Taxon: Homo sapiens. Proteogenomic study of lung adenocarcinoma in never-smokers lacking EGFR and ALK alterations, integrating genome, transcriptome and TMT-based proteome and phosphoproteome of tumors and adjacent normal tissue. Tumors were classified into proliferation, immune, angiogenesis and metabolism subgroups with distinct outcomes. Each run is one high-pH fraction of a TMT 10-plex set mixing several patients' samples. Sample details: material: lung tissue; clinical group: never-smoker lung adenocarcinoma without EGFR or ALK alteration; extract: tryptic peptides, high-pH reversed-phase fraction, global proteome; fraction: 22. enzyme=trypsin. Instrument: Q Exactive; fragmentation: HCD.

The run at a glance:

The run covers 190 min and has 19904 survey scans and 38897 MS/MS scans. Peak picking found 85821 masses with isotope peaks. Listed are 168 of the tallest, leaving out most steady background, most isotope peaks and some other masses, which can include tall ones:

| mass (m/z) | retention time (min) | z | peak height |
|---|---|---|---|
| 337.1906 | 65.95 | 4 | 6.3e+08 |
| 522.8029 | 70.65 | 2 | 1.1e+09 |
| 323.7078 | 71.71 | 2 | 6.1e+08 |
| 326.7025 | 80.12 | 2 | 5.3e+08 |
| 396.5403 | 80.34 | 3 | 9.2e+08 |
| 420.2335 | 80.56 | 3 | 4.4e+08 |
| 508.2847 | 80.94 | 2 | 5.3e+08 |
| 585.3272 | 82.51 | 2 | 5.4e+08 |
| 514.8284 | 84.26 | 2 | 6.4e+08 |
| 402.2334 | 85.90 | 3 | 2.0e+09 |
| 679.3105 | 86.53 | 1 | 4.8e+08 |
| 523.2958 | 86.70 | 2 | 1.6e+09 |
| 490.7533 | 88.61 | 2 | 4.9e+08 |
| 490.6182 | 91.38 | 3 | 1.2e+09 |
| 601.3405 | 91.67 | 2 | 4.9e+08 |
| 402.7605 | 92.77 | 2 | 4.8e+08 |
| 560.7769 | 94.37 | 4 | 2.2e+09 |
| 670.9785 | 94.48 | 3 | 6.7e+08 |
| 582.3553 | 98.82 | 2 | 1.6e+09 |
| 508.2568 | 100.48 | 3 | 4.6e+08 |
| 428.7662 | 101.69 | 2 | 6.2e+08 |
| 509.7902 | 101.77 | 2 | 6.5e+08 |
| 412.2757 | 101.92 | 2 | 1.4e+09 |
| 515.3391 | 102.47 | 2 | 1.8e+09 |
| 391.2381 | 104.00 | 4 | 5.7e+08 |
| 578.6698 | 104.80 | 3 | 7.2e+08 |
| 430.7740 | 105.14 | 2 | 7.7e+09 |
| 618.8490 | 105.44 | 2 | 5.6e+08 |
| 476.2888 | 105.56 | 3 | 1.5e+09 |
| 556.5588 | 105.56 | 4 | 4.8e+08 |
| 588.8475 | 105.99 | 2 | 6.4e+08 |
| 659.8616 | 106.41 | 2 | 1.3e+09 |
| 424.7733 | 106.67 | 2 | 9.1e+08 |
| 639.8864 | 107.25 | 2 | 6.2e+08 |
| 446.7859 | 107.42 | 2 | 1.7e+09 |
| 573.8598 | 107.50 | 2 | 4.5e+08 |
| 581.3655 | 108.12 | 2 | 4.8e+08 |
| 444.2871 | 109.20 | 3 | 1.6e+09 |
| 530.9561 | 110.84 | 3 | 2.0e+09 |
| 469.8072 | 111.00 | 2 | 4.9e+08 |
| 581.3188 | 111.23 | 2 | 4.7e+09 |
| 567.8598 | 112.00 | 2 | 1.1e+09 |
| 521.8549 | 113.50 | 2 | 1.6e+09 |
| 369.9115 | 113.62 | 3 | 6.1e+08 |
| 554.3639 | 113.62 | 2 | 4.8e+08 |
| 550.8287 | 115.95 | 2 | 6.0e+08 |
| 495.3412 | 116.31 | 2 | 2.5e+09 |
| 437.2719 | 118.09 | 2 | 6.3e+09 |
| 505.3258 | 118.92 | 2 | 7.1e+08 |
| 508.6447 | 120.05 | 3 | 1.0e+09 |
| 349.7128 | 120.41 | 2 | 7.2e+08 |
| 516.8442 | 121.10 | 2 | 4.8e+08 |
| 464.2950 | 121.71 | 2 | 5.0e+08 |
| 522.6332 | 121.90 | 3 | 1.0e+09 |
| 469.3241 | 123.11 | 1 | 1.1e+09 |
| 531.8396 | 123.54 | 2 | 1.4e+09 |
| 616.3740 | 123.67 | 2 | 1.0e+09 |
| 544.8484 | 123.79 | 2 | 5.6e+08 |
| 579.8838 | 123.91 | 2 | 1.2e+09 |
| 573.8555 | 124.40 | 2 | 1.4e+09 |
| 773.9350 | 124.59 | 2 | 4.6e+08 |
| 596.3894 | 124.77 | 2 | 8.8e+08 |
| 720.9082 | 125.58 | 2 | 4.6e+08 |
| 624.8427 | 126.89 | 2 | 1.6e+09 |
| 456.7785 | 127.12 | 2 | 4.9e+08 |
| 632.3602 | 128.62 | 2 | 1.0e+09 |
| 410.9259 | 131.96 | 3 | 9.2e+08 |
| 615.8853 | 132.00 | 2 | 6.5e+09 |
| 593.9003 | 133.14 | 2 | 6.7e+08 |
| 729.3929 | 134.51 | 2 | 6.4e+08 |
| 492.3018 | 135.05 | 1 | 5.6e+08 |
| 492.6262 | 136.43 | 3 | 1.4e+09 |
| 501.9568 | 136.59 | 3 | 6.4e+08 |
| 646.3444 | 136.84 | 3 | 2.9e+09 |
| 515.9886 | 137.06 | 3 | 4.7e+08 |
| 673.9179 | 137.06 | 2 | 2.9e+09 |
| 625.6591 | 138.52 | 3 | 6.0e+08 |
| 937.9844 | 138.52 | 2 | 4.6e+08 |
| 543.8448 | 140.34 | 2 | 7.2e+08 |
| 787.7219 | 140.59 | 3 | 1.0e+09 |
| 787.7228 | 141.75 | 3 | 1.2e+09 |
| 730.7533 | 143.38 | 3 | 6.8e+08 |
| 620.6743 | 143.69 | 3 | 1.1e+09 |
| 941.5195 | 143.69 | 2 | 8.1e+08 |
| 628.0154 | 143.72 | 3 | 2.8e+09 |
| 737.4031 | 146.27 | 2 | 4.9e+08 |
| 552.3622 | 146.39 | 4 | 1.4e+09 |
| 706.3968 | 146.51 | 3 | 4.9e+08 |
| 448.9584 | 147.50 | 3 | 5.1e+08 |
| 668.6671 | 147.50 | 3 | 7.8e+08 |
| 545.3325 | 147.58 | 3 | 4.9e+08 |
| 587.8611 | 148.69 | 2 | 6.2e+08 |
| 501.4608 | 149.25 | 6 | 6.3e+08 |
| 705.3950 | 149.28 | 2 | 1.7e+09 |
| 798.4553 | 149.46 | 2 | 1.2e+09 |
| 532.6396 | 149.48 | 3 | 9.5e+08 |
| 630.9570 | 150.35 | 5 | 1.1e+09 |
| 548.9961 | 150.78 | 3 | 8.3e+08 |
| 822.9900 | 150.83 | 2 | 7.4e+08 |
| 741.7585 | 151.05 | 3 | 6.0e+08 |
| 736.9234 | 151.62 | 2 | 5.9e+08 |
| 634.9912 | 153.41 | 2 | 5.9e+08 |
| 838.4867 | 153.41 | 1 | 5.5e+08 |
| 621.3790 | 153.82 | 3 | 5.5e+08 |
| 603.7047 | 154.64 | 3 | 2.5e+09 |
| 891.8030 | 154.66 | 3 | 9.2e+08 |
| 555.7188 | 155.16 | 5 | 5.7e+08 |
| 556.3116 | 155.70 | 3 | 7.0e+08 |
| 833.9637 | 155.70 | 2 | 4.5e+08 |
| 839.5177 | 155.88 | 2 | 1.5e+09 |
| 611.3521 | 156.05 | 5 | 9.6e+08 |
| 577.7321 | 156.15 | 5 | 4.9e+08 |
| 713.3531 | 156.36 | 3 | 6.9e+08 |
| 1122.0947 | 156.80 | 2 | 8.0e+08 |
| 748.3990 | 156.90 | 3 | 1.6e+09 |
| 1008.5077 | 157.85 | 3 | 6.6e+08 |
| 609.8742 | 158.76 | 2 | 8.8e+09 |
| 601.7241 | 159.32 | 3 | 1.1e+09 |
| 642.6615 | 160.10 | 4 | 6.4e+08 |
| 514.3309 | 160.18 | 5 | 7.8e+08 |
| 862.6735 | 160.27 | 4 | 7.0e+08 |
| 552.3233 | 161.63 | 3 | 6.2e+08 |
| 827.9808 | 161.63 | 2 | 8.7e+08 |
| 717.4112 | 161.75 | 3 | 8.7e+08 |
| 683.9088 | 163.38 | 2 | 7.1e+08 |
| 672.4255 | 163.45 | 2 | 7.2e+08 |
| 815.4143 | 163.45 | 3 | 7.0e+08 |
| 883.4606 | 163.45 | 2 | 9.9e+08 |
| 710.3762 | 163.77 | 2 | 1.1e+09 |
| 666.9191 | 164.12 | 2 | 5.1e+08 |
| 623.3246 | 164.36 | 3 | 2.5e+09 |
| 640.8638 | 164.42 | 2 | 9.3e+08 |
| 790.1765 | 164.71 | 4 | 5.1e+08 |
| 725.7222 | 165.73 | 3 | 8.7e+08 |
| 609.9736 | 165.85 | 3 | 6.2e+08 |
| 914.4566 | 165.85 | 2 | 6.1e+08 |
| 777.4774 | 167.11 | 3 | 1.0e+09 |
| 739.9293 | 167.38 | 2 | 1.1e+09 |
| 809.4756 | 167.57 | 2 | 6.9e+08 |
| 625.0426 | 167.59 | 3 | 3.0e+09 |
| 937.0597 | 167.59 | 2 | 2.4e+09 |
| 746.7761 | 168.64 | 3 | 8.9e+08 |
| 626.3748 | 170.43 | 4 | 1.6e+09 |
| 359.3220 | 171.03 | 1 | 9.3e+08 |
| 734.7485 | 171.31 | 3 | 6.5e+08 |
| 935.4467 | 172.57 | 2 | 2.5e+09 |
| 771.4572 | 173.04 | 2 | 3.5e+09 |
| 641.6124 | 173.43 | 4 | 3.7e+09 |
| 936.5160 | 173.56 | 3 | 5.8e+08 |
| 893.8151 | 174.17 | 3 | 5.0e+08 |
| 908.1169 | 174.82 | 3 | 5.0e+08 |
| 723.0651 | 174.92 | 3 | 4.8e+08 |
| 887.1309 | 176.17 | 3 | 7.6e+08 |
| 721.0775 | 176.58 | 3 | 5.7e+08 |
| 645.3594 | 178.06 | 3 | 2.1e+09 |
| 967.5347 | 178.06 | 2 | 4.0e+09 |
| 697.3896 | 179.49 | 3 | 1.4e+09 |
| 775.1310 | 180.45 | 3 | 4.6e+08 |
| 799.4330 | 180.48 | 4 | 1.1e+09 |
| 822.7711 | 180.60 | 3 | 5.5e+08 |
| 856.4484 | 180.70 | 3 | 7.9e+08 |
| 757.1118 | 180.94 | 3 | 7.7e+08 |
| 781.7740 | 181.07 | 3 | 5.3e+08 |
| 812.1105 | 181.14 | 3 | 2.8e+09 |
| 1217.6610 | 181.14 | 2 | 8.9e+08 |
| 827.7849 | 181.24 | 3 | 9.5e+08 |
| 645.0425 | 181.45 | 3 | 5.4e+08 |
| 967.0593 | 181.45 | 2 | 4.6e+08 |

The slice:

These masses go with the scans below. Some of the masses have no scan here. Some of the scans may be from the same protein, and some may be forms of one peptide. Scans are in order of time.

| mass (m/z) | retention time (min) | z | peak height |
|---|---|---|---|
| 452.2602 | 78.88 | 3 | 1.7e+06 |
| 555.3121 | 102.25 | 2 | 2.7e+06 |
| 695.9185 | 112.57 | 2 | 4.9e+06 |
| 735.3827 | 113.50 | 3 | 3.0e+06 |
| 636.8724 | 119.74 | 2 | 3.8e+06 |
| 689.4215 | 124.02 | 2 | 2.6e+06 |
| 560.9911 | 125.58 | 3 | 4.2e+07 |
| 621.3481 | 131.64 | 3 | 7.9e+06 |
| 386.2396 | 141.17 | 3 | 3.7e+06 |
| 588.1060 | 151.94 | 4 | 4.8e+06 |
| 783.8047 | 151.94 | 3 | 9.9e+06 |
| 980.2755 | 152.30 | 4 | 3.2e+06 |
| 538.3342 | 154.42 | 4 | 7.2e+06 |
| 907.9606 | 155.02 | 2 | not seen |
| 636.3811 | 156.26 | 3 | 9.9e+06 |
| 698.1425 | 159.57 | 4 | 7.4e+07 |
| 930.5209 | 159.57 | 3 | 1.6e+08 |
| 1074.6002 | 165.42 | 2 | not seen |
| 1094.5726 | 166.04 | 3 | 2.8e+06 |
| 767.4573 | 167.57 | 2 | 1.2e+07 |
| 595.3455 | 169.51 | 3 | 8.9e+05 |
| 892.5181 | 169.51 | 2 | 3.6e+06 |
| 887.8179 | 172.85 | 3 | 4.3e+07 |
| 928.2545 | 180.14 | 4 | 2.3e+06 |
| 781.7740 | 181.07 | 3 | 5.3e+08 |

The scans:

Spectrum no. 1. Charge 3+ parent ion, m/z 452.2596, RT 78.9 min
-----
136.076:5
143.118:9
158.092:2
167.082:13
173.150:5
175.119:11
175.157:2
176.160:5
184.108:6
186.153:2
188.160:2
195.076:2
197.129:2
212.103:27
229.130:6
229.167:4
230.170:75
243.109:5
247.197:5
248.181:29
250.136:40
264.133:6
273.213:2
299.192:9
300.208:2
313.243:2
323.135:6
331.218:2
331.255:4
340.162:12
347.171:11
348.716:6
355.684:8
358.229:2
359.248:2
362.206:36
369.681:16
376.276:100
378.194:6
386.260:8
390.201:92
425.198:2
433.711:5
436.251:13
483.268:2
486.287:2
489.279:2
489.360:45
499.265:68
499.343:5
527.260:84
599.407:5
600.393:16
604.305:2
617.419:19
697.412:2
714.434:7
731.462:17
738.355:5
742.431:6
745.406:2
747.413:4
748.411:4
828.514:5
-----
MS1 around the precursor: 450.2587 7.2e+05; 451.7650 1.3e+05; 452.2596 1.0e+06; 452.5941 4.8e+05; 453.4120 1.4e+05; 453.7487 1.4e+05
Labelled peaks: y1 at 376.276, y2 at 489.360, y3 at 617.419, y4 at 731.462, y5 at 828.514, b1 at 390.201, b2 at 527.260, b2^2 at 264.133, b4 at 738.355, b4^2 at 369.681, b5^2 at 433.711, y1-NH3 at 359.248, y3-H2O at 599.407, y3-NH3 at 600.393, y4-NH3 at 714.434, b5-NH3^2 at 425.198, a1 at 362.206, a2 at 499.265, int PN-CO at 184.108, int PN at 212.103, int NQ at 243.109, int PNQ at 340.162, cleaved tag at 230.170
ID: [TMT6plex]-C[Carbamidomethyl]HPNQIK[TMT6plex]
Confidence: confident, 99%
Source protein: Sterile alpha motif domain-containing protein 9-like (SAMD9L, Q8IVG5)

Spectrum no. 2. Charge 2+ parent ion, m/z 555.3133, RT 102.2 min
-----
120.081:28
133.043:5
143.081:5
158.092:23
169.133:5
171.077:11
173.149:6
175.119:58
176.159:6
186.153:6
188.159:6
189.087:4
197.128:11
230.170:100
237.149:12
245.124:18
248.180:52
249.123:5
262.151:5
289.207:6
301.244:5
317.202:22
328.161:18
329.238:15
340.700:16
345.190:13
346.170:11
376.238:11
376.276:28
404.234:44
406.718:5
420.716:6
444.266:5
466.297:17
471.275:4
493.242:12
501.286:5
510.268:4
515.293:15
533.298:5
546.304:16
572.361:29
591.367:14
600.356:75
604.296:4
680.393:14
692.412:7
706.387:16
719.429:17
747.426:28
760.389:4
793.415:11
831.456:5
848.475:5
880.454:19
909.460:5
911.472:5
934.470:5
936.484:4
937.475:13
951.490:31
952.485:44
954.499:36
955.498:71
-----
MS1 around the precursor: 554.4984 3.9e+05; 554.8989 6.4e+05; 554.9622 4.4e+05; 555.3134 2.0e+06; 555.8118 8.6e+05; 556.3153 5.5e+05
Labelled peaks: y1 at 175.119, y2 at 262.151, y4 at 510.268, y6 at 706.387, y7 at 793.415, b1 at 317.202, b2 at 404.234, b3 at 501.286, b4 at 600.356, b5 at 747.426, b6 at 848.475, y1-NH3 at 158.092, y2-NH3 at 245.124, y3-H2O at 345.190, y3-NH3 at 346.170, y4-NH3 at 493.242, a1 at 289.207, a2 at 376.238, a4 at 572.361, a5 at 719.429, precursor-H2O^2 at 546.304, imm F at 120.081, cleaved tag at 230.170
ID: [TMT6plex]-SSPVFTSR
Confidence: confident, 99%
Source protein: Keratin, type II cytoskeletal 7 (KRT7, P08729) (or a close relative)

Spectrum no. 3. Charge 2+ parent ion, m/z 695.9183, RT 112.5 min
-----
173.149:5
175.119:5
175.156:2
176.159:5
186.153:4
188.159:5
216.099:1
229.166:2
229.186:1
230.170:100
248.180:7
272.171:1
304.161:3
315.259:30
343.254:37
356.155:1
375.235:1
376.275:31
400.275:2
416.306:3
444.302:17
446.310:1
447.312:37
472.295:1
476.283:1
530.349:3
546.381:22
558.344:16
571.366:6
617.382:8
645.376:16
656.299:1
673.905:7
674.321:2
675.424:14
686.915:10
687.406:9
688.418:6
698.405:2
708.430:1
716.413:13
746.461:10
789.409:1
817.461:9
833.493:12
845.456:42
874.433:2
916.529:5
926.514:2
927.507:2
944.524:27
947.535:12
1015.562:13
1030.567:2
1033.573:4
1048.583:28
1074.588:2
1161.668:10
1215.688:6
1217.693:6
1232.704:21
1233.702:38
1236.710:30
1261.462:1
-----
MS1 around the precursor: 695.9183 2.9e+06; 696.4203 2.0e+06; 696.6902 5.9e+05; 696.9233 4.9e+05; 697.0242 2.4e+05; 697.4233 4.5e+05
Labelled peaks: y1 at 376.275, y2 at 447.312, y3 at 546.381, y4 at 675.424, y5 at 746.461, y6 at 833.493, y7 at 947.535, y8 at 1048.583, b1 at 343.254, b2 at 444.302, b3 at 558.344, b4 at 645.376, b5 at 716.413, b6 at 845.456, b7 at 944.524, b8 at 1015.562, y8-H2O at 1030.567, b5-H2O at 698.405, b7-H2O at 926.514, a1 at 315.259, a2 at 416.306, a3 at 530.349, a4 at 617.382, a5 at 688.418, a6 at 817.461, a7 at 916.529, precursor-H2O^2 at 686.915, precursor-NH3^2 at 687.406, int TN at 216.099, cleaved tag at 230.170
ID: [TMT6plex]-LTNSAEVAK[TMT6plex]
Confidence: confident, 99%
Source protein: Heat shock 70 kDa protein 14 (HSPA14, Q0VDF9)

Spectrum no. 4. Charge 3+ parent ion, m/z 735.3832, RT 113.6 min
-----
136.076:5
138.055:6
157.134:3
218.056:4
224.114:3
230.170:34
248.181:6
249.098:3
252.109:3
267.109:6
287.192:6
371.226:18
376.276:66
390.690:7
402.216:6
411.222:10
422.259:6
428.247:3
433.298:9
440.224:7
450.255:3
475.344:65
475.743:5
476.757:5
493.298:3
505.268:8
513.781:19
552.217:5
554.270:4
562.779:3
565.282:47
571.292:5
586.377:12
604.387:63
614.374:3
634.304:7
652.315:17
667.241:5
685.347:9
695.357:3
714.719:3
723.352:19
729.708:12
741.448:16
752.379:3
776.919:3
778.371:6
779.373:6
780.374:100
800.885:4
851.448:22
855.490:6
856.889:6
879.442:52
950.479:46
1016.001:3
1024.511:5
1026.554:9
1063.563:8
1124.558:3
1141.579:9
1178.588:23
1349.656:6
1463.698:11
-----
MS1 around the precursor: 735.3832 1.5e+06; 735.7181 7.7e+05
Labelled peaks: y1 at 376.276, y2 at 475.344, y3 at 604.387, y4 at 741.448, y4^2 at 371.226, y5 at 855.490, y5^2 at 428.247, y7 at 1026.554, y7^2 at 513.781, y8 at 1141.579, y8^2 at 571.292, y13^2 at 776.919, b1 at 287.192, b2 at 450.255, b3 at 565.282, b4 at 652.315, b5 at 723.352, b6 at 780.374, b7 at 879.442, b8 at 950.479, b9 at 1063.563, b10 at 1178.588, b12 at 1349.656, b13 at 1463.698, b14^2 at 800.885, y3-H2O at 586.377, y6-NH3^2 at 476.757, y7-NH3^2 at 505.268, y8-NH3 at 1124.558, y8-NH3^2 at 562.779, b4-H2O at 634.304, b15-NH3^2 at 856.889, a2 at 422.259, a5 at 695.357, a6 at 752.379, a7 at 851.448, precursor-NH3^3 at 729.708, int NH-CO at 224.114, int HE-H2O at 249.098, int NH at 252.109, int HE at 267.109, imm Y at 136.076, cleaved tag at 230.170
ID: [TMT6plex]-GYDSAGVAIDGNNHEVK[TMT6plex]
Confidence: confident, 99%
Source protein: Glutamine--fructose-6-phosphate aminotransferase [isomerizing] 2 (GFPT2, O94808)

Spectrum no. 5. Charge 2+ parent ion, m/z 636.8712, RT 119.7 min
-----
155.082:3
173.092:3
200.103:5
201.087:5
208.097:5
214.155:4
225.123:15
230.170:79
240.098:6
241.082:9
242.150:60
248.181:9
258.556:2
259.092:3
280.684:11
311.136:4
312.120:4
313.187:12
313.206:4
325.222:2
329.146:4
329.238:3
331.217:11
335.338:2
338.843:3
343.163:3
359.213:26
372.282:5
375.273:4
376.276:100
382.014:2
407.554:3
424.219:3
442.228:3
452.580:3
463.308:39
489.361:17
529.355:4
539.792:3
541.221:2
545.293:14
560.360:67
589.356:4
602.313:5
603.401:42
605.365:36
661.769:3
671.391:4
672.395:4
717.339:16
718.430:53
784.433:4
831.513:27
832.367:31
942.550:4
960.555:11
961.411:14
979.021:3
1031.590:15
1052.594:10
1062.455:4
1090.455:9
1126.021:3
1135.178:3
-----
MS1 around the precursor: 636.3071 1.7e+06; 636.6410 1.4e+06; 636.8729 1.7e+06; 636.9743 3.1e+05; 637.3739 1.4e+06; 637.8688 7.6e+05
Labelled peaks: y1 at 376.276, y2 at 489.361, y3 at 603.401, y4 at 718.430, y5 at 831.513, y6 at 960.555, y7 at 1031.590, b2 at 242.150, b3 at 313.187, b4 at 442.228, y6-H2O at 942.550, b2-NH3 at 225.123, b4-H2O at 424.219, a2 at 214.155, int AE-CO at 173.092, int QA at 200.103, int AE at 201.087, int QAE-H2O at 311.136, int QAE at 329.146, int IDN at 343.163, cleaved tag at 230.170
ID: LQAEIDNIK[TMT6plex]
Confidence: confident, 99%
Source protein: Keratin, type II cytoskeletal 7 (KRT7, P08729) (or a close relative)

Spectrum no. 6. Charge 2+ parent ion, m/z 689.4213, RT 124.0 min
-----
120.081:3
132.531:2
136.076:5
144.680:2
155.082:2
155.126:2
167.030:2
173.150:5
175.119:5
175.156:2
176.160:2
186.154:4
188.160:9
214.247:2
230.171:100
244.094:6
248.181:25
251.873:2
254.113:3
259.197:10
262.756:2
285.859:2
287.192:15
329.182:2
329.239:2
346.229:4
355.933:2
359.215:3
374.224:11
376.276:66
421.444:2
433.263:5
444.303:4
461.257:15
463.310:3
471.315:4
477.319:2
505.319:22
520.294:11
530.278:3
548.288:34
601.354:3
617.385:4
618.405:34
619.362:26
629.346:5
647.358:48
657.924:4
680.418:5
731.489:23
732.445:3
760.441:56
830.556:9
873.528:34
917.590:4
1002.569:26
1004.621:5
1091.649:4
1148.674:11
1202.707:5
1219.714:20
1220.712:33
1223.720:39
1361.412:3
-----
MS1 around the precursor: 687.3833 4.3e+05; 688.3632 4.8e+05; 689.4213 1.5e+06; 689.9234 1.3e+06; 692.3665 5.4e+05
Labelled peaks: y1 at 376.276, y2 at 505.319, y3 at 618.405, y4 at 731.489, y5 at 830.556, y6 at 917.590, y7 at 1004.621, y8 at 1091.649, b1 at 287.192, b2 at 374.224, b3 at 461.257, b4 at 548.288, b5 at 647.358, b6 at 760.441, b7 at 873.528, b8 at 1002.569, b4-H2O at 530.278, b5-H2O at 629.346, a1 at 259.197, a2 at 346.229, a3 at 433.263, a4 at 520.294, a5 at 619.362, a6 at 732.445, precursor-H2O^2 at 680.418, cleaved tag at 230.171
ID: [TMT6plex]-GSSSVILEK[TMT6plex]
Confidence: confident, 99%
Source protein: Sterile alpha motif domain-containing protein 9-like (SAMD9L, Q8IVG5)

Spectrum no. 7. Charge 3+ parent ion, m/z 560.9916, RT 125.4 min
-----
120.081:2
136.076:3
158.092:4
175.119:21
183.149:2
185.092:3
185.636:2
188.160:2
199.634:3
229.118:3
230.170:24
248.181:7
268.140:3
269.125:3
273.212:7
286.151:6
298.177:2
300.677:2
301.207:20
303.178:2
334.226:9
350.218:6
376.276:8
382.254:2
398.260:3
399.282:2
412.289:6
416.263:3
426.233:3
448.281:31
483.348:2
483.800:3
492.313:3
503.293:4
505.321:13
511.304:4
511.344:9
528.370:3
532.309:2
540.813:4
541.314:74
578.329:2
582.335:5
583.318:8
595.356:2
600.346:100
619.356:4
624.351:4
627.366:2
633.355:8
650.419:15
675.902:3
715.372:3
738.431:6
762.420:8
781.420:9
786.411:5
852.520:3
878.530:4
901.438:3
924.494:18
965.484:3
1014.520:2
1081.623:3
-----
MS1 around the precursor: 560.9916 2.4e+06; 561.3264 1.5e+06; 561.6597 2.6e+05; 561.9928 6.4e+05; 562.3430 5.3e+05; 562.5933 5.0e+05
Labelled peaks: y1 at 175.119, y2 at 303.178, y3 at 416.263, y4 at 503.293, y5 at 600.346, y5^2 at 300.677, y6 at 715.372, y7 at 786.411, y8 at 901.438, y9 at 1014.520, b1 at 301.207, b2 at 398.260, b3 at 511.344, b4^2 at 334.226, b6^2 at 448.281, b7^2 at 483.800, b8 at 1081.623, b8^2 at 541.314, b10^2 at 633.355, y1-NH3 at 158.092, y2-NH3 at 286.151, y5-H2O at 582.335, y5-NH3 at 583.318, b4-NH3 at 650.419, b5-NH3^2 at 382.254, b6-NH3 at 878.530, b8-H2O^2 at 532.309, b10-H2O^2 at 624.351, a1 at 273.212, a3 at 483.348, int PS at 185.092, int LD at 229.118, int PSL at 298.177, int PSLQ at 426.233, int PLRLD at 595.356, cleaved tag at 230.170
ID: [TMT6plex]-APLRLDADPSLQR
Confidence: confident, 99%
Source protein: Keratin, type II cytoskeletal 7 (KRT7, P08729) (or a close relative)

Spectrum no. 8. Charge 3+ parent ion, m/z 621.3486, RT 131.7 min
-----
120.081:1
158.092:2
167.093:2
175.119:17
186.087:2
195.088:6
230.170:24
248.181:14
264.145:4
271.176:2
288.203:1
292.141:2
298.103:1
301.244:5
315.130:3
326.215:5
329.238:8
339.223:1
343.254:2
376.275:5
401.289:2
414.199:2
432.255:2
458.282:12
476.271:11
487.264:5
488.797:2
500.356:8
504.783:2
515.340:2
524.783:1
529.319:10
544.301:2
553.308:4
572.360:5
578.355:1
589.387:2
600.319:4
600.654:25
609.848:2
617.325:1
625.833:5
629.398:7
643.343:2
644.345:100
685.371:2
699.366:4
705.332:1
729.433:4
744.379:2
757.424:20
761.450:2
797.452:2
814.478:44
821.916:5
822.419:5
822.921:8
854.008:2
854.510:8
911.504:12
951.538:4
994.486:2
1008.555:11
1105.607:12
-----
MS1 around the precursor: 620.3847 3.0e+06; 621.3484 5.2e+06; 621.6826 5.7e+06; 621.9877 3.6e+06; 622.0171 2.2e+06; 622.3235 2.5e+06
Labelled peaks: y1 at 175.119, y2 at 288.203, y3 at 401.289, y4 at 500.356, y5 at 629.398, y7 at 814.478, y8 at 951.538, y8^2 at 476.271, y9 at 1008.555, y9^2 at 504.783, y10 at 1105.607, y10^2 at 553.308, y11^2 at 609.848, b1 at 329.238, b2 at 458.282, b3 at 529.319, b4 at 644.345, b5 at 757.424, b7 at 911.504, b8^2 at 524.783, b10^2 at 617.325, y1-NH3 at 158.092, y2-NH3 at 271.176, y7-NH3 at 797.452, y10-H2O^2 at 544.301, a1 at 301.244, a5 at 729.433, int GH-CO at 167.093, int GQ at 186.087, int GH at 195.088, int PGH at 292.141, int GQE at 315.130, int GQEV at 414.199, cleaved tag at 230.170
ID: [TMT6plex]-VEADIPGHGQEVLIR
Confidence: confident, 99%
Source protein: Myoglobin (MB, P02144)

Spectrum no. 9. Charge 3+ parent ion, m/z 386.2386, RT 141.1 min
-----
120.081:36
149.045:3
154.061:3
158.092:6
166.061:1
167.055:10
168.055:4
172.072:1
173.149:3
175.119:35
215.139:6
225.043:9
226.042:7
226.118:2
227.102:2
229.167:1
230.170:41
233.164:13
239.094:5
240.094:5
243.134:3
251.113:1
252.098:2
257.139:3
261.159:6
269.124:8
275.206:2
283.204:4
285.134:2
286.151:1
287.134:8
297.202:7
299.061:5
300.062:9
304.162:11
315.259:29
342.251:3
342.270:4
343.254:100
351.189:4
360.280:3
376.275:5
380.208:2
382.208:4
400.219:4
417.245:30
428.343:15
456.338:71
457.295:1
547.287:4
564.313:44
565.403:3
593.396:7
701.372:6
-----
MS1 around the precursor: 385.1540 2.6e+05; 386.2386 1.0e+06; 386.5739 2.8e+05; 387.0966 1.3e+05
Labelled peaks: y1 at 175.119, y2 at 304.162, y3 at 417.245, y4 at 564.313, y5 at 701.372, y5^2 at 351.189, b1 at 343.254, b2 at 456.338, b3 at 593.396, b3^2 at 297.202, y1-NH3 at 158.092, y2-H2O at 286.151, y2-NH3 at 287.134, y3-NH3 at 400.219, y4-NH3 at 547.287, a1 at 315.259, a2 at 428.343, a3 at 565.403, int LE-CO at 215.139, int FL-CO at 233.164, int LE at 243.134, int HF-CO at 257.139, int FL at 261.159, int HF at 285.134, imm F at 120.081, cleaved tag at 230.170
ID: [TMT6plex]-LIHFLER
Confidence: confident, 99%
Source protein: Sulfotransferase 1E1 (SULT1E1, P49888)

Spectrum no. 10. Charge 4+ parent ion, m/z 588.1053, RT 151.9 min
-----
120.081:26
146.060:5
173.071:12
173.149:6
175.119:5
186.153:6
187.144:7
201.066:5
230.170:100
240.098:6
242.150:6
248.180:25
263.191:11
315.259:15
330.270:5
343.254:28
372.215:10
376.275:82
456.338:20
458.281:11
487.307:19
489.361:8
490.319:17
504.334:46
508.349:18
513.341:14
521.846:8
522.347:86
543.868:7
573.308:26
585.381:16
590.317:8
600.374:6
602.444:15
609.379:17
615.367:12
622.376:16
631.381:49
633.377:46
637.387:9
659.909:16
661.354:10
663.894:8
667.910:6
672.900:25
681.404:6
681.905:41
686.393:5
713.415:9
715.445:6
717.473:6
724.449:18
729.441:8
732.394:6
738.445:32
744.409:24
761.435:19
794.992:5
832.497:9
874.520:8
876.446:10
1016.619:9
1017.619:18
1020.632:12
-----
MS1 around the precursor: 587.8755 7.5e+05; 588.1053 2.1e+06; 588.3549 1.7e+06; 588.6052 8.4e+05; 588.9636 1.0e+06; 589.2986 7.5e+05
Labelled peaks: y1 at 376.275, y2 at 504.334, y3 at 633.377, y4 at 761.435, y5 at 874.520, y9^2 at 832.497, b1 at 343.254, b2 at 456.338, b3 at 585.381, b5^2 at 522.347, b6^2 at 631.381, b7^2 at 681.905, b8^2 at 738.445, b9^2 at 794.992, y2-NH3 at 487.307, y3-H2O at 615.367, y4-NH3 at 744.409, y4-H2O^2 at 372.215, b5-H2O^2 at 513.341, b6-H2O^2 at 622.376, b7-H2O^2 at 672.900, b8-H2O^2 at 729.441, a1 at 315.259, int LQ at 242.150, cleaved tag at 230.170
ID: [TMT6plex]-LLETK[TMT6plex]W[Dioxidation]TLLQEQK[TMT6plex]
Confidence: probable, 90%
Source protein: Keratin, type II cytoskeletal 7 (KRT7, P08729) (or a close relative)

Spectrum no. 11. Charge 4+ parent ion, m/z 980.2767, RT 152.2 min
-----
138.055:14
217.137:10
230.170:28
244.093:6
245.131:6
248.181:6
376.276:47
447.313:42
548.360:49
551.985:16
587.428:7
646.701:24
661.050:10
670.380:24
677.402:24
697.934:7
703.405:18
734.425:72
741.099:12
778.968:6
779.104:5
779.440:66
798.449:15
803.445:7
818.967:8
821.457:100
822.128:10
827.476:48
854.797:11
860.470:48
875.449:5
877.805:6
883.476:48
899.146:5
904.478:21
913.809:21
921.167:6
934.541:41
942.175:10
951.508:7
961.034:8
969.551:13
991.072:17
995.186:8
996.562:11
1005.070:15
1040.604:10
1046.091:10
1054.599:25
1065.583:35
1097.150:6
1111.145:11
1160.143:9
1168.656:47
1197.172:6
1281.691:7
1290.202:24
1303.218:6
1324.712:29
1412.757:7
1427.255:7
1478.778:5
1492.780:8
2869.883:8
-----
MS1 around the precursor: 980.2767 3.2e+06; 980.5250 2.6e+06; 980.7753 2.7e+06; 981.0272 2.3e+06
Labelled peaks: y1 at 376.276, y2 at 447.313, y3 at 548.360, y4 at 677.402, y5 at 734.425, y6 at 821.457, y7 at 934.541, y8 at 1065.583, b1 at 587.428, b8^2 at 697.934, b11^2 at 827.476, b11^3 at 551.985, b14^2 at 969.551, b14^3 at 646.701, b15^2 at 1005.070, b15^3 at 670.380, b16^2 at 1054.599, b16^3 at 703.405, b17^2 at 1111.145, b17^3 at 741.099, b18^2 at 1168.656, b18^3 at 779.440, b19^2 at 1197.172, b19^3 at 798.449, b20^3 at 822.128, b21^2 at 1290.202, b21^3 at 860.470, b22^3 at 913.809, b23^3 at 951.508, b24^3 at 995.186, y6-H2O at 803.445, b11-NH3^2 at 818.967, b14-NH3^2 at 961.034, b15-NH3^2 at 996.562, b16-NH3^2 at 1046.091, b18-NH3^2 at 1160.143, b21-NH3^2 at 1281.691, int IM-CO at 217.137, int DGA at 244.093, int IM at 245.131, cleaved tag at 230.170
ID: [TMT6plex]-K[TMT6plex]PRPTRAEGSDVANAVLDGADC[Carbamidomethyl]IMLSGETAK[TMT6plex] isolated at M+1
Confidence: confident, 99%
Source protein: Pyruvate kinase PKM (PKM, P14618)

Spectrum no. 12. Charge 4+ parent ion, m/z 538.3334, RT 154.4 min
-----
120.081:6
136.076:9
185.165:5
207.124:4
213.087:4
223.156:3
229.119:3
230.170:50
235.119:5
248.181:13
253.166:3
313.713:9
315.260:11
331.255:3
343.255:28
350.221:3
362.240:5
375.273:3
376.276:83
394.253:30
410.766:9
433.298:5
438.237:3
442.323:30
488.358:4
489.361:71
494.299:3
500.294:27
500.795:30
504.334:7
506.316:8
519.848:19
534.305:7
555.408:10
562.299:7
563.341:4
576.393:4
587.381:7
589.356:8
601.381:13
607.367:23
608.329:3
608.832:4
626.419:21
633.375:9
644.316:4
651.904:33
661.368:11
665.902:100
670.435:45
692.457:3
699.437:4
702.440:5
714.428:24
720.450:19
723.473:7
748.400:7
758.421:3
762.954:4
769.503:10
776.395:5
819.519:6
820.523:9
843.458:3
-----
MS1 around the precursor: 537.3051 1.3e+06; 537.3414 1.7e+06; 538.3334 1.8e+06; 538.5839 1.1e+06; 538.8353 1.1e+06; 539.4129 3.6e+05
Labelled peaks: y1 at 376.276, y2 at 489.361, y3 at 626.419, y3^2 at 313.713, y4 at 723.473, y4^2 at 362.240, y5 at 820.523, y5^2 at 410.766, y10^3 at 494.299, b1 at 343.255, b2 at 442.323, b3 at 555.408, b4 at 670.435, b5 at 769.503, b7^2 at 519.848, b8^2 at 601.381, b9^2 at 665.902, b10^2 at 714.428, b11^2 at 762.954, a1 at 315.260, int PH-CO at 207.124, int ID at 229.119, int PH at 235.119, int IRYE at 562.299, imm Y at 136.076, cleaved tag at 230.170
ID: [TMT6plex]-LVIDVIRYEPPHIK[TMT6plex]
Confidence: confident, 99%
Source protein: Structural maintenance of chromosomes protein 1A (SMC1A, Q14683)

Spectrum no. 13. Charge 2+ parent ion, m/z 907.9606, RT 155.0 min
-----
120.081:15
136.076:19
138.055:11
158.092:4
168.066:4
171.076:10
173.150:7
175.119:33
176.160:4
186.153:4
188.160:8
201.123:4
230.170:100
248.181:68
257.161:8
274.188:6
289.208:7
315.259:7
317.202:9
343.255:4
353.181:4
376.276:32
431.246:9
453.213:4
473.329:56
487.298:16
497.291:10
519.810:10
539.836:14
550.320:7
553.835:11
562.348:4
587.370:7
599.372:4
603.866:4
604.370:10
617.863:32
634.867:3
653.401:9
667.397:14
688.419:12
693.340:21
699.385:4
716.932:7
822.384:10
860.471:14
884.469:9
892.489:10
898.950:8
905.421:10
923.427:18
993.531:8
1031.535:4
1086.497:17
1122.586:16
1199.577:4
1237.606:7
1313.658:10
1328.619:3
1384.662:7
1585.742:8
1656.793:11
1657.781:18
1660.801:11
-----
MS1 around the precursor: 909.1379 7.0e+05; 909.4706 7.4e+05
Labelled peaks: y1 at 175.119, y2 at 274.188, y4 at 487.298, y7 at 892.489, y8 at 993.531, y9 at 1122.586, y10 at 1237.606, b1 at 317.202, b2 at 431.246, b4 at 693.340, b5 at 822.384, b6 at 923.427, b7 at 1086.497, b8 at 1199.577, b9 at 1328.619, y1-NH3 at 158.092, y2-NH3 at 257.161, b6-H2O at 905.421, a1 at 289.208, a3 at 550.320, precursor-H2O^2 at 898.950, imm F at 120.081, imm Y at 136.076, cleaved tag at 230.170
ID: [TMT6plex]-SNFDETYIENVVR
Confidence: confident, 99%
Source protein: Sterile alpha motif domain-containing protein 9-like (SAMD9L, Q8IVG5)

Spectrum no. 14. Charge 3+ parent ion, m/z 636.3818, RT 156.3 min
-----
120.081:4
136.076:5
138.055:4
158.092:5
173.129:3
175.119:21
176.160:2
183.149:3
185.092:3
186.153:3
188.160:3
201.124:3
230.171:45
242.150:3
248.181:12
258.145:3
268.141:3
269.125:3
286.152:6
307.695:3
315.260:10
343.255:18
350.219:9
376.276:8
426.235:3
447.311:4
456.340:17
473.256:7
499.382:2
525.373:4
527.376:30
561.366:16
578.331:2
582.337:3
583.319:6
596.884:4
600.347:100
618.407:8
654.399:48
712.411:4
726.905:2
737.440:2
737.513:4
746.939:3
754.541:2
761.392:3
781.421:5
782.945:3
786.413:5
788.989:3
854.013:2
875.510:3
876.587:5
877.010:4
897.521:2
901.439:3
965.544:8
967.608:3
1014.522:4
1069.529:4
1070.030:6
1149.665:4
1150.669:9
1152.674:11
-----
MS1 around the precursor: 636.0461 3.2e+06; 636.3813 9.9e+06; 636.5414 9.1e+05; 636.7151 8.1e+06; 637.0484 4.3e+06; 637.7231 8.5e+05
Relative to scan 7, this peptide measures about 226.17 Da heavier. The peaks in common include that scan's y1, y5, y7, y8 and y9. Shifted by that mass, divided by the ion's charge: that scan's b1 to 527.376 (b3 here), b3 to 737.513 (b5 here), b4^2 to 447.311 (b6^2 here), b6^2 to 561.366 (b8^2 here), b7^2 to 596.884 (b9^2 here).
Labelled peaks: y1 at 175.119, y5 at 600.347, y7 at 786.413, y8 at 901.439, y9 at 1014.522, y14^2 at 782.945, b1 at 343.255, b2 at 456.340, b3 at 527.376, b5 at 737.513, b6^2 at 447.311, b8^2 at 561.366, b9^2 at 596.884, b10^2 at 654.399, y1-NH3 at 158.092, y2-NH3 at 286.152, y5-H2O at 582.337, y5-NH3 at 583.319, b6-NH3 at 876.587, b12-H2O^2 at 737.440, a1 at 315.260, a3 at 499.382, int SL-CO at 173.129, int PS at 185.092, int SL at 201.124, int LQ at 242.150, int PSLQ at 426.235, cleaved tag at 230.171
ID: [TMT6plex]-LLAPLRLDADPSLQR
Confidence: confident, 99%
Source protein: Keratin, type II cytoskeletal 7 (KRT7, P08729) (or a close relative)

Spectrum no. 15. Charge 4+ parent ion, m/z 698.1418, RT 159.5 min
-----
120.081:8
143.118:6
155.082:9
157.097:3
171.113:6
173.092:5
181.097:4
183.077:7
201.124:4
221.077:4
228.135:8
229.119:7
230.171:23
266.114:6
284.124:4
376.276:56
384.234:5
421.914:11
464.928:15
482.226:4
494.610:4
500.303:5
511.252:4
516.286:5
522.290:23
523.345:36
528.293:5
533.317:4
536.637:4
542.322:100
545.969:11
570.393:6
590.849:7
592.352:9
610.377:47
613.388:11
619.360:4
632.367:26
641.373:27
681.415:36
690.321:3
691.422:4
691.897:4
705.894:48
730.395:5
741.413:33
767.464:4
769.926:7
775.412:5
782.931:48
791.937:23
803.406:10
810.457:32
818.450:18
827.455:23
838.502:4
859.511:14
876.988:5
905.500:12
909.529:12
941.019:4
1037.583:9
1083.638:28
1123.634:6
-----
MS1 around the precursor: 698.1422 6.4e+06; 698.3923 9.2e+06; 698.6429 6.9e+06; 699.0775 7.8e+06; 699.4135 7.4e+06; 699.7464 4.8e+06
Labelled peaks: y1 at 376.276, y2 at 523.345, y3 at 610.377, y4 at 681.415, y5 at 810.457, y6 at 909.529, y8 at 1037.583, b3 at 570.393, b8 at 1083.638, b8^2 at 542.322, b9^2 at 590.849, b10^2 at 641.373, b11^2 at 705.894, b12^2 at 741.413, b13^2 at 791.937, b14^2 at 827.455, b15^2 at 876.988, b16^2 at 905.500, b17^2 at 941.019, b8-H2O^2 at 533.317, b10-H2O^2 at 632.367, b13-H2O^2 at 782.931, b14-H2O^2 at 818.450, int AV-CO at 143.118, int AT-H2O at 155.082, int VG at 157.097, int AV at 171.113, int AT at 173.092, int VE-CO at 201.124, int AVG at 228.135, int VE at 229.119, imm F at 120.081, cleaved tag at 230.171
ID: [TMT6plex]-RLAPITSDPTEATAVGAVEASFK[TMT6plex]
Confidence: confident, 99%
Source protein: Pyruvate kinase PKM (PKM, P14618)
Likely interfering peptide: [TMT6plex]-GVNLPGAAVDLPAVSEK[TMT6plex] [z=3] - b3 at 500.303, y3 at 592.352, b4 at 613.388, y4 at 691.422, b6 at 767.464, b7 at 838.502, y6 at 859.511, b10 at 1123.634

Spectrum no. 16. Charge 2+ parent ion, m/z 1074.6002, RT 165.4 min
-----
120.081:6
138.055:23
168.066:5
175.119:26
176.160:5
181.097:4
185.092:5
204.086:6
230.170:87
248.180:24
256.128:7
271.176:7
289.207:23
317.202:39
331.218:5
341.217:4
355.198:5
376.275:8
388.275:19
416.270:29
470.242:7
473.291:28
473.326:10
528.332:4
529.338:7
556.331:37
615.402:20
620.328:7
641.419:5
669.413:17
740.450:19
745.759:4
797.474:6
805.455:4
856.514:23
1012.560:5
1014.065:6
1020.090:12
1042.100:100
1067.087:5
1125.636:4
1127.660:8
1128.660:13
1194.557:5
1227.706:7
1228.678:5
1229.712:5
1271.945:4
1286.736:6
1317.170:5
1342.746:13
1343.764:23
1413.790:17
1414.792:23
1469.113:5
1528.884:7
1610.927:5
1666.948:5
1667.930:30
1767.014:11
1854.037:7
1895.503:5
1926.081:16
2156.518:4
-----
Labelled peaks: none made
ID: no peptide assigned

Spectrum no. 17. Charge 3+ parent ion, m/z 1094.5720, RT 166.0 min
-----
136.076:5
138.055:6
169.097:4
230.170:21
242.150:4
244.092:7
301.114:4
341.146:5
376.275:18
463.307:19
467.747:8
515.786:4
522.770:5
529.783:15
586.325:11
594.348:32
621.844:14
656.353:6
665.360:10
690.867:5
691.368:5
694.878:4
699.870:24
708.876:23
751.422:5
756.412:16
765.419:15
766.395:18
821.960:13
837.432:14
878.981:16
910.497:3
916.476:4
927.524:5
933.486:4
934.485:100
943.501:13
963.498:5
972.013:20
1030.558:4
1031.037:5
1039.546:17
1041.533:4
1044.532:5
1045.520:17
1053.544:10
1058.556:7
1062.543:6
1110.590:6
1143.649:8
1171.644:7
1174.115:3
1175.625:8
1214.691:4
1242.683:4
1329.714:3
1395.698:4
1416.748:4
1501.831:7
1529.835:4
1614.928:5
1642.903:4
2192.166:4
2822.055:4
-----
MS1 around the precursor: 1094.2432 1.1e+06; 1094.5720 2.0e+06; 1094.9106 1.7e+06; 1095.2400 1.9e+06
Labelled peaks: y1 at 376.275, y2 at 463.307, y3 at 594.348, y5 at 766.395, y6 at 837.432, y7 at 934.485, y7^2 at 467.747, y8 at 1062.543, y9 at 1175.625, b6 at 927.524, b7 at 1058.556, b7^2 at 529.783, b8 at 1171.644, b8^2 at 586.325, b9 at 1242.683, b9^2 at 621.844, b10 at 1329.714, b10^2 at 665.360, b11 at 1416.748, b11^2 at 708.876, b12 at 1529.835, b12^2 at 765.419, b13 at 1642.903, b13^2 at 821.960, b14^2 at 878.981, b15^2 at 943.501, b16^2 at 972.013, b17^2 at 1053.544, b19^2 at 1174.115, y4-H2O at 691.368, y7-H2O at 916.476, y8-H2O at 1044.532, y8-NH3 at 1045.520, y8-H2O^2 at 522.770, b2-NH3^2 at 242.150, b6-NH3 at 910.497, b7-NH3 at 1041.533, b10-H2O^2 at 656.353, b11-H2O^2 at 699.870, b12-H2O^2 at 756.412, b16-NH3^2 at 963.498, a7 at 1030.558, a8 at 1143.649, a9 at 1214.691, a12 at 1501.831, int PA at 169.097, int NE at 244.092, int NEG at 301.114, int PAGD at 341.146, imm Y at 136.076, cleaved tag at 230.170
ID: [TMT6plex]-NRQEGLMIASSLLNEGYLQPAGDMSK[TMT6plex] isolated at M+1
Confidence: confident, 99%
Source protein: Pleckstrin (PLEK, P08567)

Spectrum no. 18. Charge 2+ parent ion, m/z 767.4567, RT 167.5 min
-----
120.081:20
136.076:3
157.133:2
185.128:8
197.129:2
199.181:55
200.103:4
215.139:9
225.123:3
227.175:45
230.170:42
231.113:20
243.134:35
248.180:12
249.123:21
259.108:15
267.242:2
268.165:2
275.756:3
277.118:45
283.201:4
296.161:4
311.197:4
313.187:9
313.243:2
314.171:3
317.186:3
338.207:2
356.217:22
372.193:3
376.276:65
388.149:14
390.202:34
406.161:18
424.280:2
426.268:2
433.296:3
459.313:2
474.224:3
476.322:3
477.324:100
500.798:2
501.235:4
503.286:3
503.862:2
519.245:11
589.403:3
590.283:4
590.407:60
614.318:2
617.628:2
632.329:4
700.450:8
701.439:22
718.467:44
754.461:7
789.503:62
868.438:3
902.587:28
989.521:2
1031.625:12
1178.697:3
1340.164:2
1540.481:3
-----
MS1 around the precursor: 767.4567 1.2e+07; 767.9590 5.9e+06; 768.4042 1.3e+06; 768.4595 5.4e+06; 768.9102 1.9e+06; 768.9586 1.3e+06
Labelled peaks: y1 at 376.276, y2 at 477.324, y3 at 590.407, y4 at 718.467, y5 at 789.503, y6 at 902.587, y7 at 1031.625, y8 at 1178.697, b2 at 227.175, b3 at 356.217, b4 at 503.286, b5 at 632.329, y2-H2O at 459.313, y4-H2O at 700.450, y4-NH3 at 701.439, b3-H2O at 338.207, b5-H2O at 614.318, a2 at 199.181, int LA-CO at 157.133, int LA at 185.128, int LT-H2O at 197.129, int AQ at 200.103, int LT at 215.139, int LE-H2O at 225.123, int LE at 243.134, int EF-CO at 249.123, int EF-H2O at 259.108, int EF at 277.118, int ELA-H2O at 296.161, int LAQ at 313.187, int ELA at 314.171, int LEF-H2O at 372.193, int EFE-H2O at 388.149, int LEF at 390.202, int EFE at 406.161, int LAQL at 426.268, int LEFE at 519.245, imm F at 120.081, cleaved tag at 230.170
ID: LLEFELAQLTK[TMT6plex]
Confidence: confident, 99%
Source protein: Rho-associated protein kinase 1 (ROCK1, Q13464)

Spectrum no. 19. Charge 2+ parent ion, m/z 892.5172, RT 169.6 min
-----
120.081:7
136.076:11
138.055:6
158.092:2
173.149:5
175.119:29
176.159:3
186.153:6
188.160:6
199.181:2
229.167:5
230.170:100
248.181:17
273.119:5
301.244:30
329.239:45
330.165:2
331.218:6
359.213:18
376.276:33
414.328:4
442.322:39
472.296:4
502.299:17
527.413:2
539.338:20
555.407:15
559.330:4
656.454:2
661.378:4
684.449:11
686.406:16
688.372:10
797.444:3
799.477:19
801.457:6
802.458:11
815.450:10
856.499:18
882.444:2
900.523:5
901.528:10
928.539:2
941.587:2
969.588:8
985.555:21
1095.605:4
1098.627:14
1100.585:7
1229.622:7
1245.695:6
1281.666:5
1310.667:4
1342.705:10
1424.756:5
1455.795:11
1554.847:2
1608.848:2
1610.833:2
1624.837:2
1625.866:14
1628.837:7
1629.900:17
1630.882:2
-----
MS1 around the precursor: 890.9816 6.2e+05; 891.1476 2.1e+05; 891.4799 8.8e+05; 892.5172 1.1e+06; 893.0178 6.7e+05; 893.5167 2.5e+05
Labelled peaks: y1 at 376.276, y2 at 539.338, y3 at 686.406, y4 at 815.450, y5 at 928.539, y6 at 985.555, y7 at 1100.585, y8 at 1229.622, y9 at 1342.705, y10 at 1455.795, b1 at 329.239, b2 at 442.322, b3 at 555.407, b4 at 684.449, b5 at 799.477, b6 at 856.499, b7 at 969.588, b8 at 1098.627, b9 at 1245.695, y4-H2O at 797.444, a1 at 301.244, a2 at 414.328, a3 at 527.413, a4 at 656.454, a7 at 941.587, imm F at 120.081, imm Y at 136.076, cleaved tag at 230.170
ID: [TMT6plex]-VLLEDGIEFYK[TMT6plex]
Confidence: confident, 99%
Source protein: Pleckstrin (PLEK, P08567)

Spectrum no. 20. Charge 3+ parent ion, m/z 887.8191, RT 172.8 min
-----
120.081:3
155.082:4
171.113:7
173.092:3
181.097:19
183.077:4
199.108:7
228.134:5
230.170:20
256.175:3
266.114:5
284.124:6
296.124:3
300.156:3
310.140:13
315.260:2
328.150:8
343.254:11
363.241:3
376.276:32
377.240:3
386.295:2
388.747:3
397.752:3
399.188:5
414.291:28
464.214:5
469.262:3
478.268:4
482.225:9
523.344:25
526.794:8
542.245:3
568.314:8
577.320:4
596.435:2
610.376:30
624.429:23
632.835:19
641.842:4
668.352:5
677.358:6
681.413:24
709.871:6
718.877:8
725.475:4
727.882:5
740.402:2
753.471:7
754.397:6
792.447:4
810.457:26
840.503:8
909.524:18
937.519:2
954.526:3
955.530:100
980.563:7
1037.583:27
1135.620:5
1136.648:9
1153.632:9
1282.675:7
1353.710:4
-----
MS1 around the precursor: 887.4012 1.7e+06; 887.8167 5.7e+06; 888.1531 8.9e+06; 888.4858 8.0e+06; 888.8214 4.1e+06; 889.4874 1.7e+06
Against scan 15, the neutral mass is about 128.10 Da lighter. Recurring here: scan 15's y1, y2, y3, y4, y5, y6 and y8. Shifted by that mass: that scan's b8 to 955.530 (b7 here).
Labelled peaks: y1 at 376.276, y2 at 523.344, y3 at 610.376, y4 at 681.413, y5 at 810.457, y6 at 909.524, y7 at 980.563, y8 at 1037.583, y9 at 1136.648, b1 at 343.254, b2 at 414.291, b4 at 624.429, b5 at 753.471, b6 at 840.503, b7 at 955.530, b9 at 1153.632, b10 at 1282.675, b11 at 1353.710, y5-H2O at 792.447, b7-H2O at 937.519, b9-H2O at 1135.620, a1 at 315.260, a2 at 386.295, a4 at 596.435, a5 at 725.475, int AT-H2O at 155.082, int AV at 171.113, int AT at 173.092, int PT-H2O at 181.097, int PT at 199.108, int AVG at 228.134, int AVE at 300.156, int PTE-H2O at 310.140, int PTE at 328.150, int PTEA at 399.188, int PIT[Formyl]SD at 542.245, imm F at 120.081, cleaved tag at 230.170
ID: [TMT6plex]-LAPIT[Formyl]SDPTEATAVGAVEASFK[TMT6plex]
Confidence: possible, 55%
Competing matches: [TMT6plex]-LAPITS[Formyl]DPTEATAVGAVEASFK[TMT6plex] (unlikely, 35%)
The fragments leave the site open.
Source protein: Pyruvate kinase PKM (PKM, P14618)

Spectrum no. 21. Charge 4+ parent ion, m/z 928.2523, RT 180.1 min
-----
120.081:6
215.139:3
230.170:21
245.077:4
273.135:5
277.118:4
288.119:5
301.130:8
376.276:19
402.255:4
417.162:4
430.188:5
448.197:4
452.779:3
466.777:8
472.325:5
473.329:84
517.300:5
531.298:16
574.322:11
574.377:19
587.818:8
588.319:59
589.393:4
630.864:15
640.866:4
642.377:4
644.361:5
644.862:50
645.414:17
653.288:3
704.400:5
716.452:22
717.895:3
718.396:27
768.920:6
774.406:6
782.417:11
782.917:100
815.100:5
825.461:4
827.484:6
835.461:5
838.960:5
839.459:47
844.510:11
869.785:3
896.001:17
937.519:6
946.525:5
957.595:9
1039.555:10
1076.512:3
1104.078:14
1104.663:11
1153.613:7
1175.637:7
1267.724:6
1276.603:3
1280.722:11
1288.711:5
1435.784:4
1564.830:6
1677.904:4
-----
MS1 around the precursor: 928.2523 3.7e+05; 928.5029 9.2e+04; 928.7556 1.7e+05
Labelled peaks: y1 at 376.276, y2 at 473.329, y3 at 574.377, y4 at 645.414, y5 at 716.452, y6 at 844.510, y7 at 957.595, y8 at 1104.663, y9 at 1267.724, b3^2 at 402.255, b4^2 at 466.777, b5^2 at 531.298, b6 at 1175.637, b6^2 at 588.319, b7 at 1288.711, b7^2 at 644.862, b8 at 1435.784, b8^2 at 718.396, b9 at 1564.830, b9^2 at 782.917, b10 at 1677.904, b10^2 at 839.459, b11^2 at 896.001, b12^2 at 946.525, b14^2 at 1039.555, b15^2 at 1104.078, b16^2 at 1153.613, b17^3 at 815.100, y6-NH3 at 827.484, b9-NH3^2 at 774.406, b12-H2O^2 at 937.519, int IT at 215.139, int DE at 245.077, int HY-CO at 273.135, int FE at 277.118, int TAD at 288.119, int HY at 301.130, int TADE at 417.162, int HYF at 448.197, imm F at 120.081, cleaved tag at 230.170
ID: [TMT6plex]-K[TMT6plex]SEEENLFEIITADEVHYFLQAATPK[TMT6plex]
Confidence: confident, 99%
Source protein: Pleckstrin (PLEK, P08567)

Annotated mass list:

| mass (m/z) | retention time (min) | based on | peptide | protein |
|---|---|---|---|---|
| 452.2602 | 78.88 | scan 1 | [TMT6plex]-C[Carbamidomethyl]HPNQIK[TMT6plex] | SAMD9L |
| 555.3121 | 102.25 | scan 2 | [TMT6plex]-SSPVFTSR | KRT7 (or a close relative) |
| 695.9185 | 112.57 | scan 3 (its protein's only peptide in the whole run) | [TMT6plex]-LTNSAEVAK[TMT6plex] | HSPA14 (rests on one peptide) |
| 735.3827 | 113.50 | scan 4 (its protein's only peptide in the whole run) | [TMT6plex]-GYDSAGVAIDGNNHEVK[TMT6plex] | GFPT2 (rests on one peptide) |
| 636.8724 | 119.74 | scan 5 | LQAEIDNIK[TMT6plex] | KRT7 (or a close relative) |
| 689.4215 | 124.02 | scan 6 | [TMT6plex]-GSSSVILEK[TMT6plex] | SAMD9L |
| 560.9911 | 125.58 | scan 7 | [TMT6plex]-APLRLDADPSLQR | KRT7 (or a close relative) |
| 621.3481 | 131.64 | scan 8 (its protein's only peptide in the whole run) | [TMT6plex]-VEADIPGHGQEVLIR | MB (rests on one peptide) |
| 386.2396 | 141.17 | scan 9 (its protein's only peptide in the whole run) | [TMT6plex]-LIHFLER | SULT1E1 (rests on one peptide) |
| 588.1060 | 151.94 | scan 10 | [TMT6plex]-LLETK[TMT6plex]W[Dioxidation]TLLQEQK[TMT6plex] | KRT7 (or a close relative) |
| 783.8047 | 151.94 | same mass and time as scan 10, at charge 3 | [TMT6plex]-LLETK[TMT6plex]W[Dioxidation]TLLQEQK[TMT6plex] | KRT7 (or a close relative) |
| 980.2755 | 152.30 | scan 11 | [TMT6plex]-K[TMT6plex]PRPTRAEGSDVANAVLDGADC[Carbamidomethyl]IMLSGETAK[TMT6plex] isolated at M+1 | PKM |
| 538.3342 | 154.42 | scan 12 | [TMT6plex]-LVIDVIRYEPPHIK[TMT6plex] | SMC1A |
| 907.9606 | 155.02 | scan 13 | [TMT6plex]-SNFDETYIENVVR | SAMD9L |
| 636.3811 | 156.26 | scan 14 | [TMT6plex]-LLAPLRLDADPSLQR | KRT7 (or a close relative) |
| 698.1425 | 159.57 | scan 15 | [TMT6plex]-RLAPITSDPTEATAVGAVEASFK[TMT6plex] | PKM |
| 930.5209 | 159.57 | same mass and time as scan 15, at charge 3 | [TMT6plex]-RLAPITSDPTEATAVGAVEASFK[TMT6plex] | PKM |
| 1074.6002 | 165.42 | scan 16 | unknown | - |
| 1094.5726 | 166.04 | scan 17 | [TMT6plex]-NRQEGLMIASSLLNEGYLQPAGDMSK[TMT6plex] isolated at M+1 | PLEK |
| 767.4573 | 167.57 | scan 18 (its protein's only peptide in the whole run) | LLEFELAQLTK[TMT6plex] | ROCK1 (rests on one peptide) |
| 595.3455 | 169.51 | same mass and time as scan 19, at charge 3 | [TMT6plex]-VLLEDGIEFYK[TMT6plex] | PLEK |
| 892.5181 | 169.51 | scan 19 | [TMT6plex]-VLLEDGIEFYK[TMT6plex] | PLEK |
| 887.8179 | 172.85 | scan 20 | [TMT6plex]-LAPIT[Formyl]SDPTEATAVGAVEASFK[TMT6plex] (site uncertain) | PKM |
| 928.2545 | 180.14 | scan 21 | [TMT6plex]-K[TMT6plex]SEEENLFEIITADEVHYFLQAATPK[TMT6plex] | PLEK |
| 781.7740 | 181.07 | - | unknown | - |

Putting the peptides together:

- Scans 1, 6 and 13: 3 peptides of Sterile alpha motif domain-containing protein 9-like (SAMD9L, Q8IVG5). These scans cover residues 424-430, 639-647 and 894-906 of its 1584 residues.
- Scans 2, 5, 7, 10 and 14: 5 peptides of Keratin, type II cytoskeletal 7 (KRT7, P08729). These scans cover residues 6-13, 72-86, 118-130 and 318-326 of its 469 residues.
- Scans 11, 15 and 20: 3 peptides of Pyruvate kinase PKM (PKM, P14618). These scans cover residues 337-367 and 400-422 of its 531 residues.
- Scans 17, 19 and 21: 3 peptides of Pleckstrin (PLEK, P08567). These scans cover residues 27-37, 173-198 and 308-333 of its 350 residues.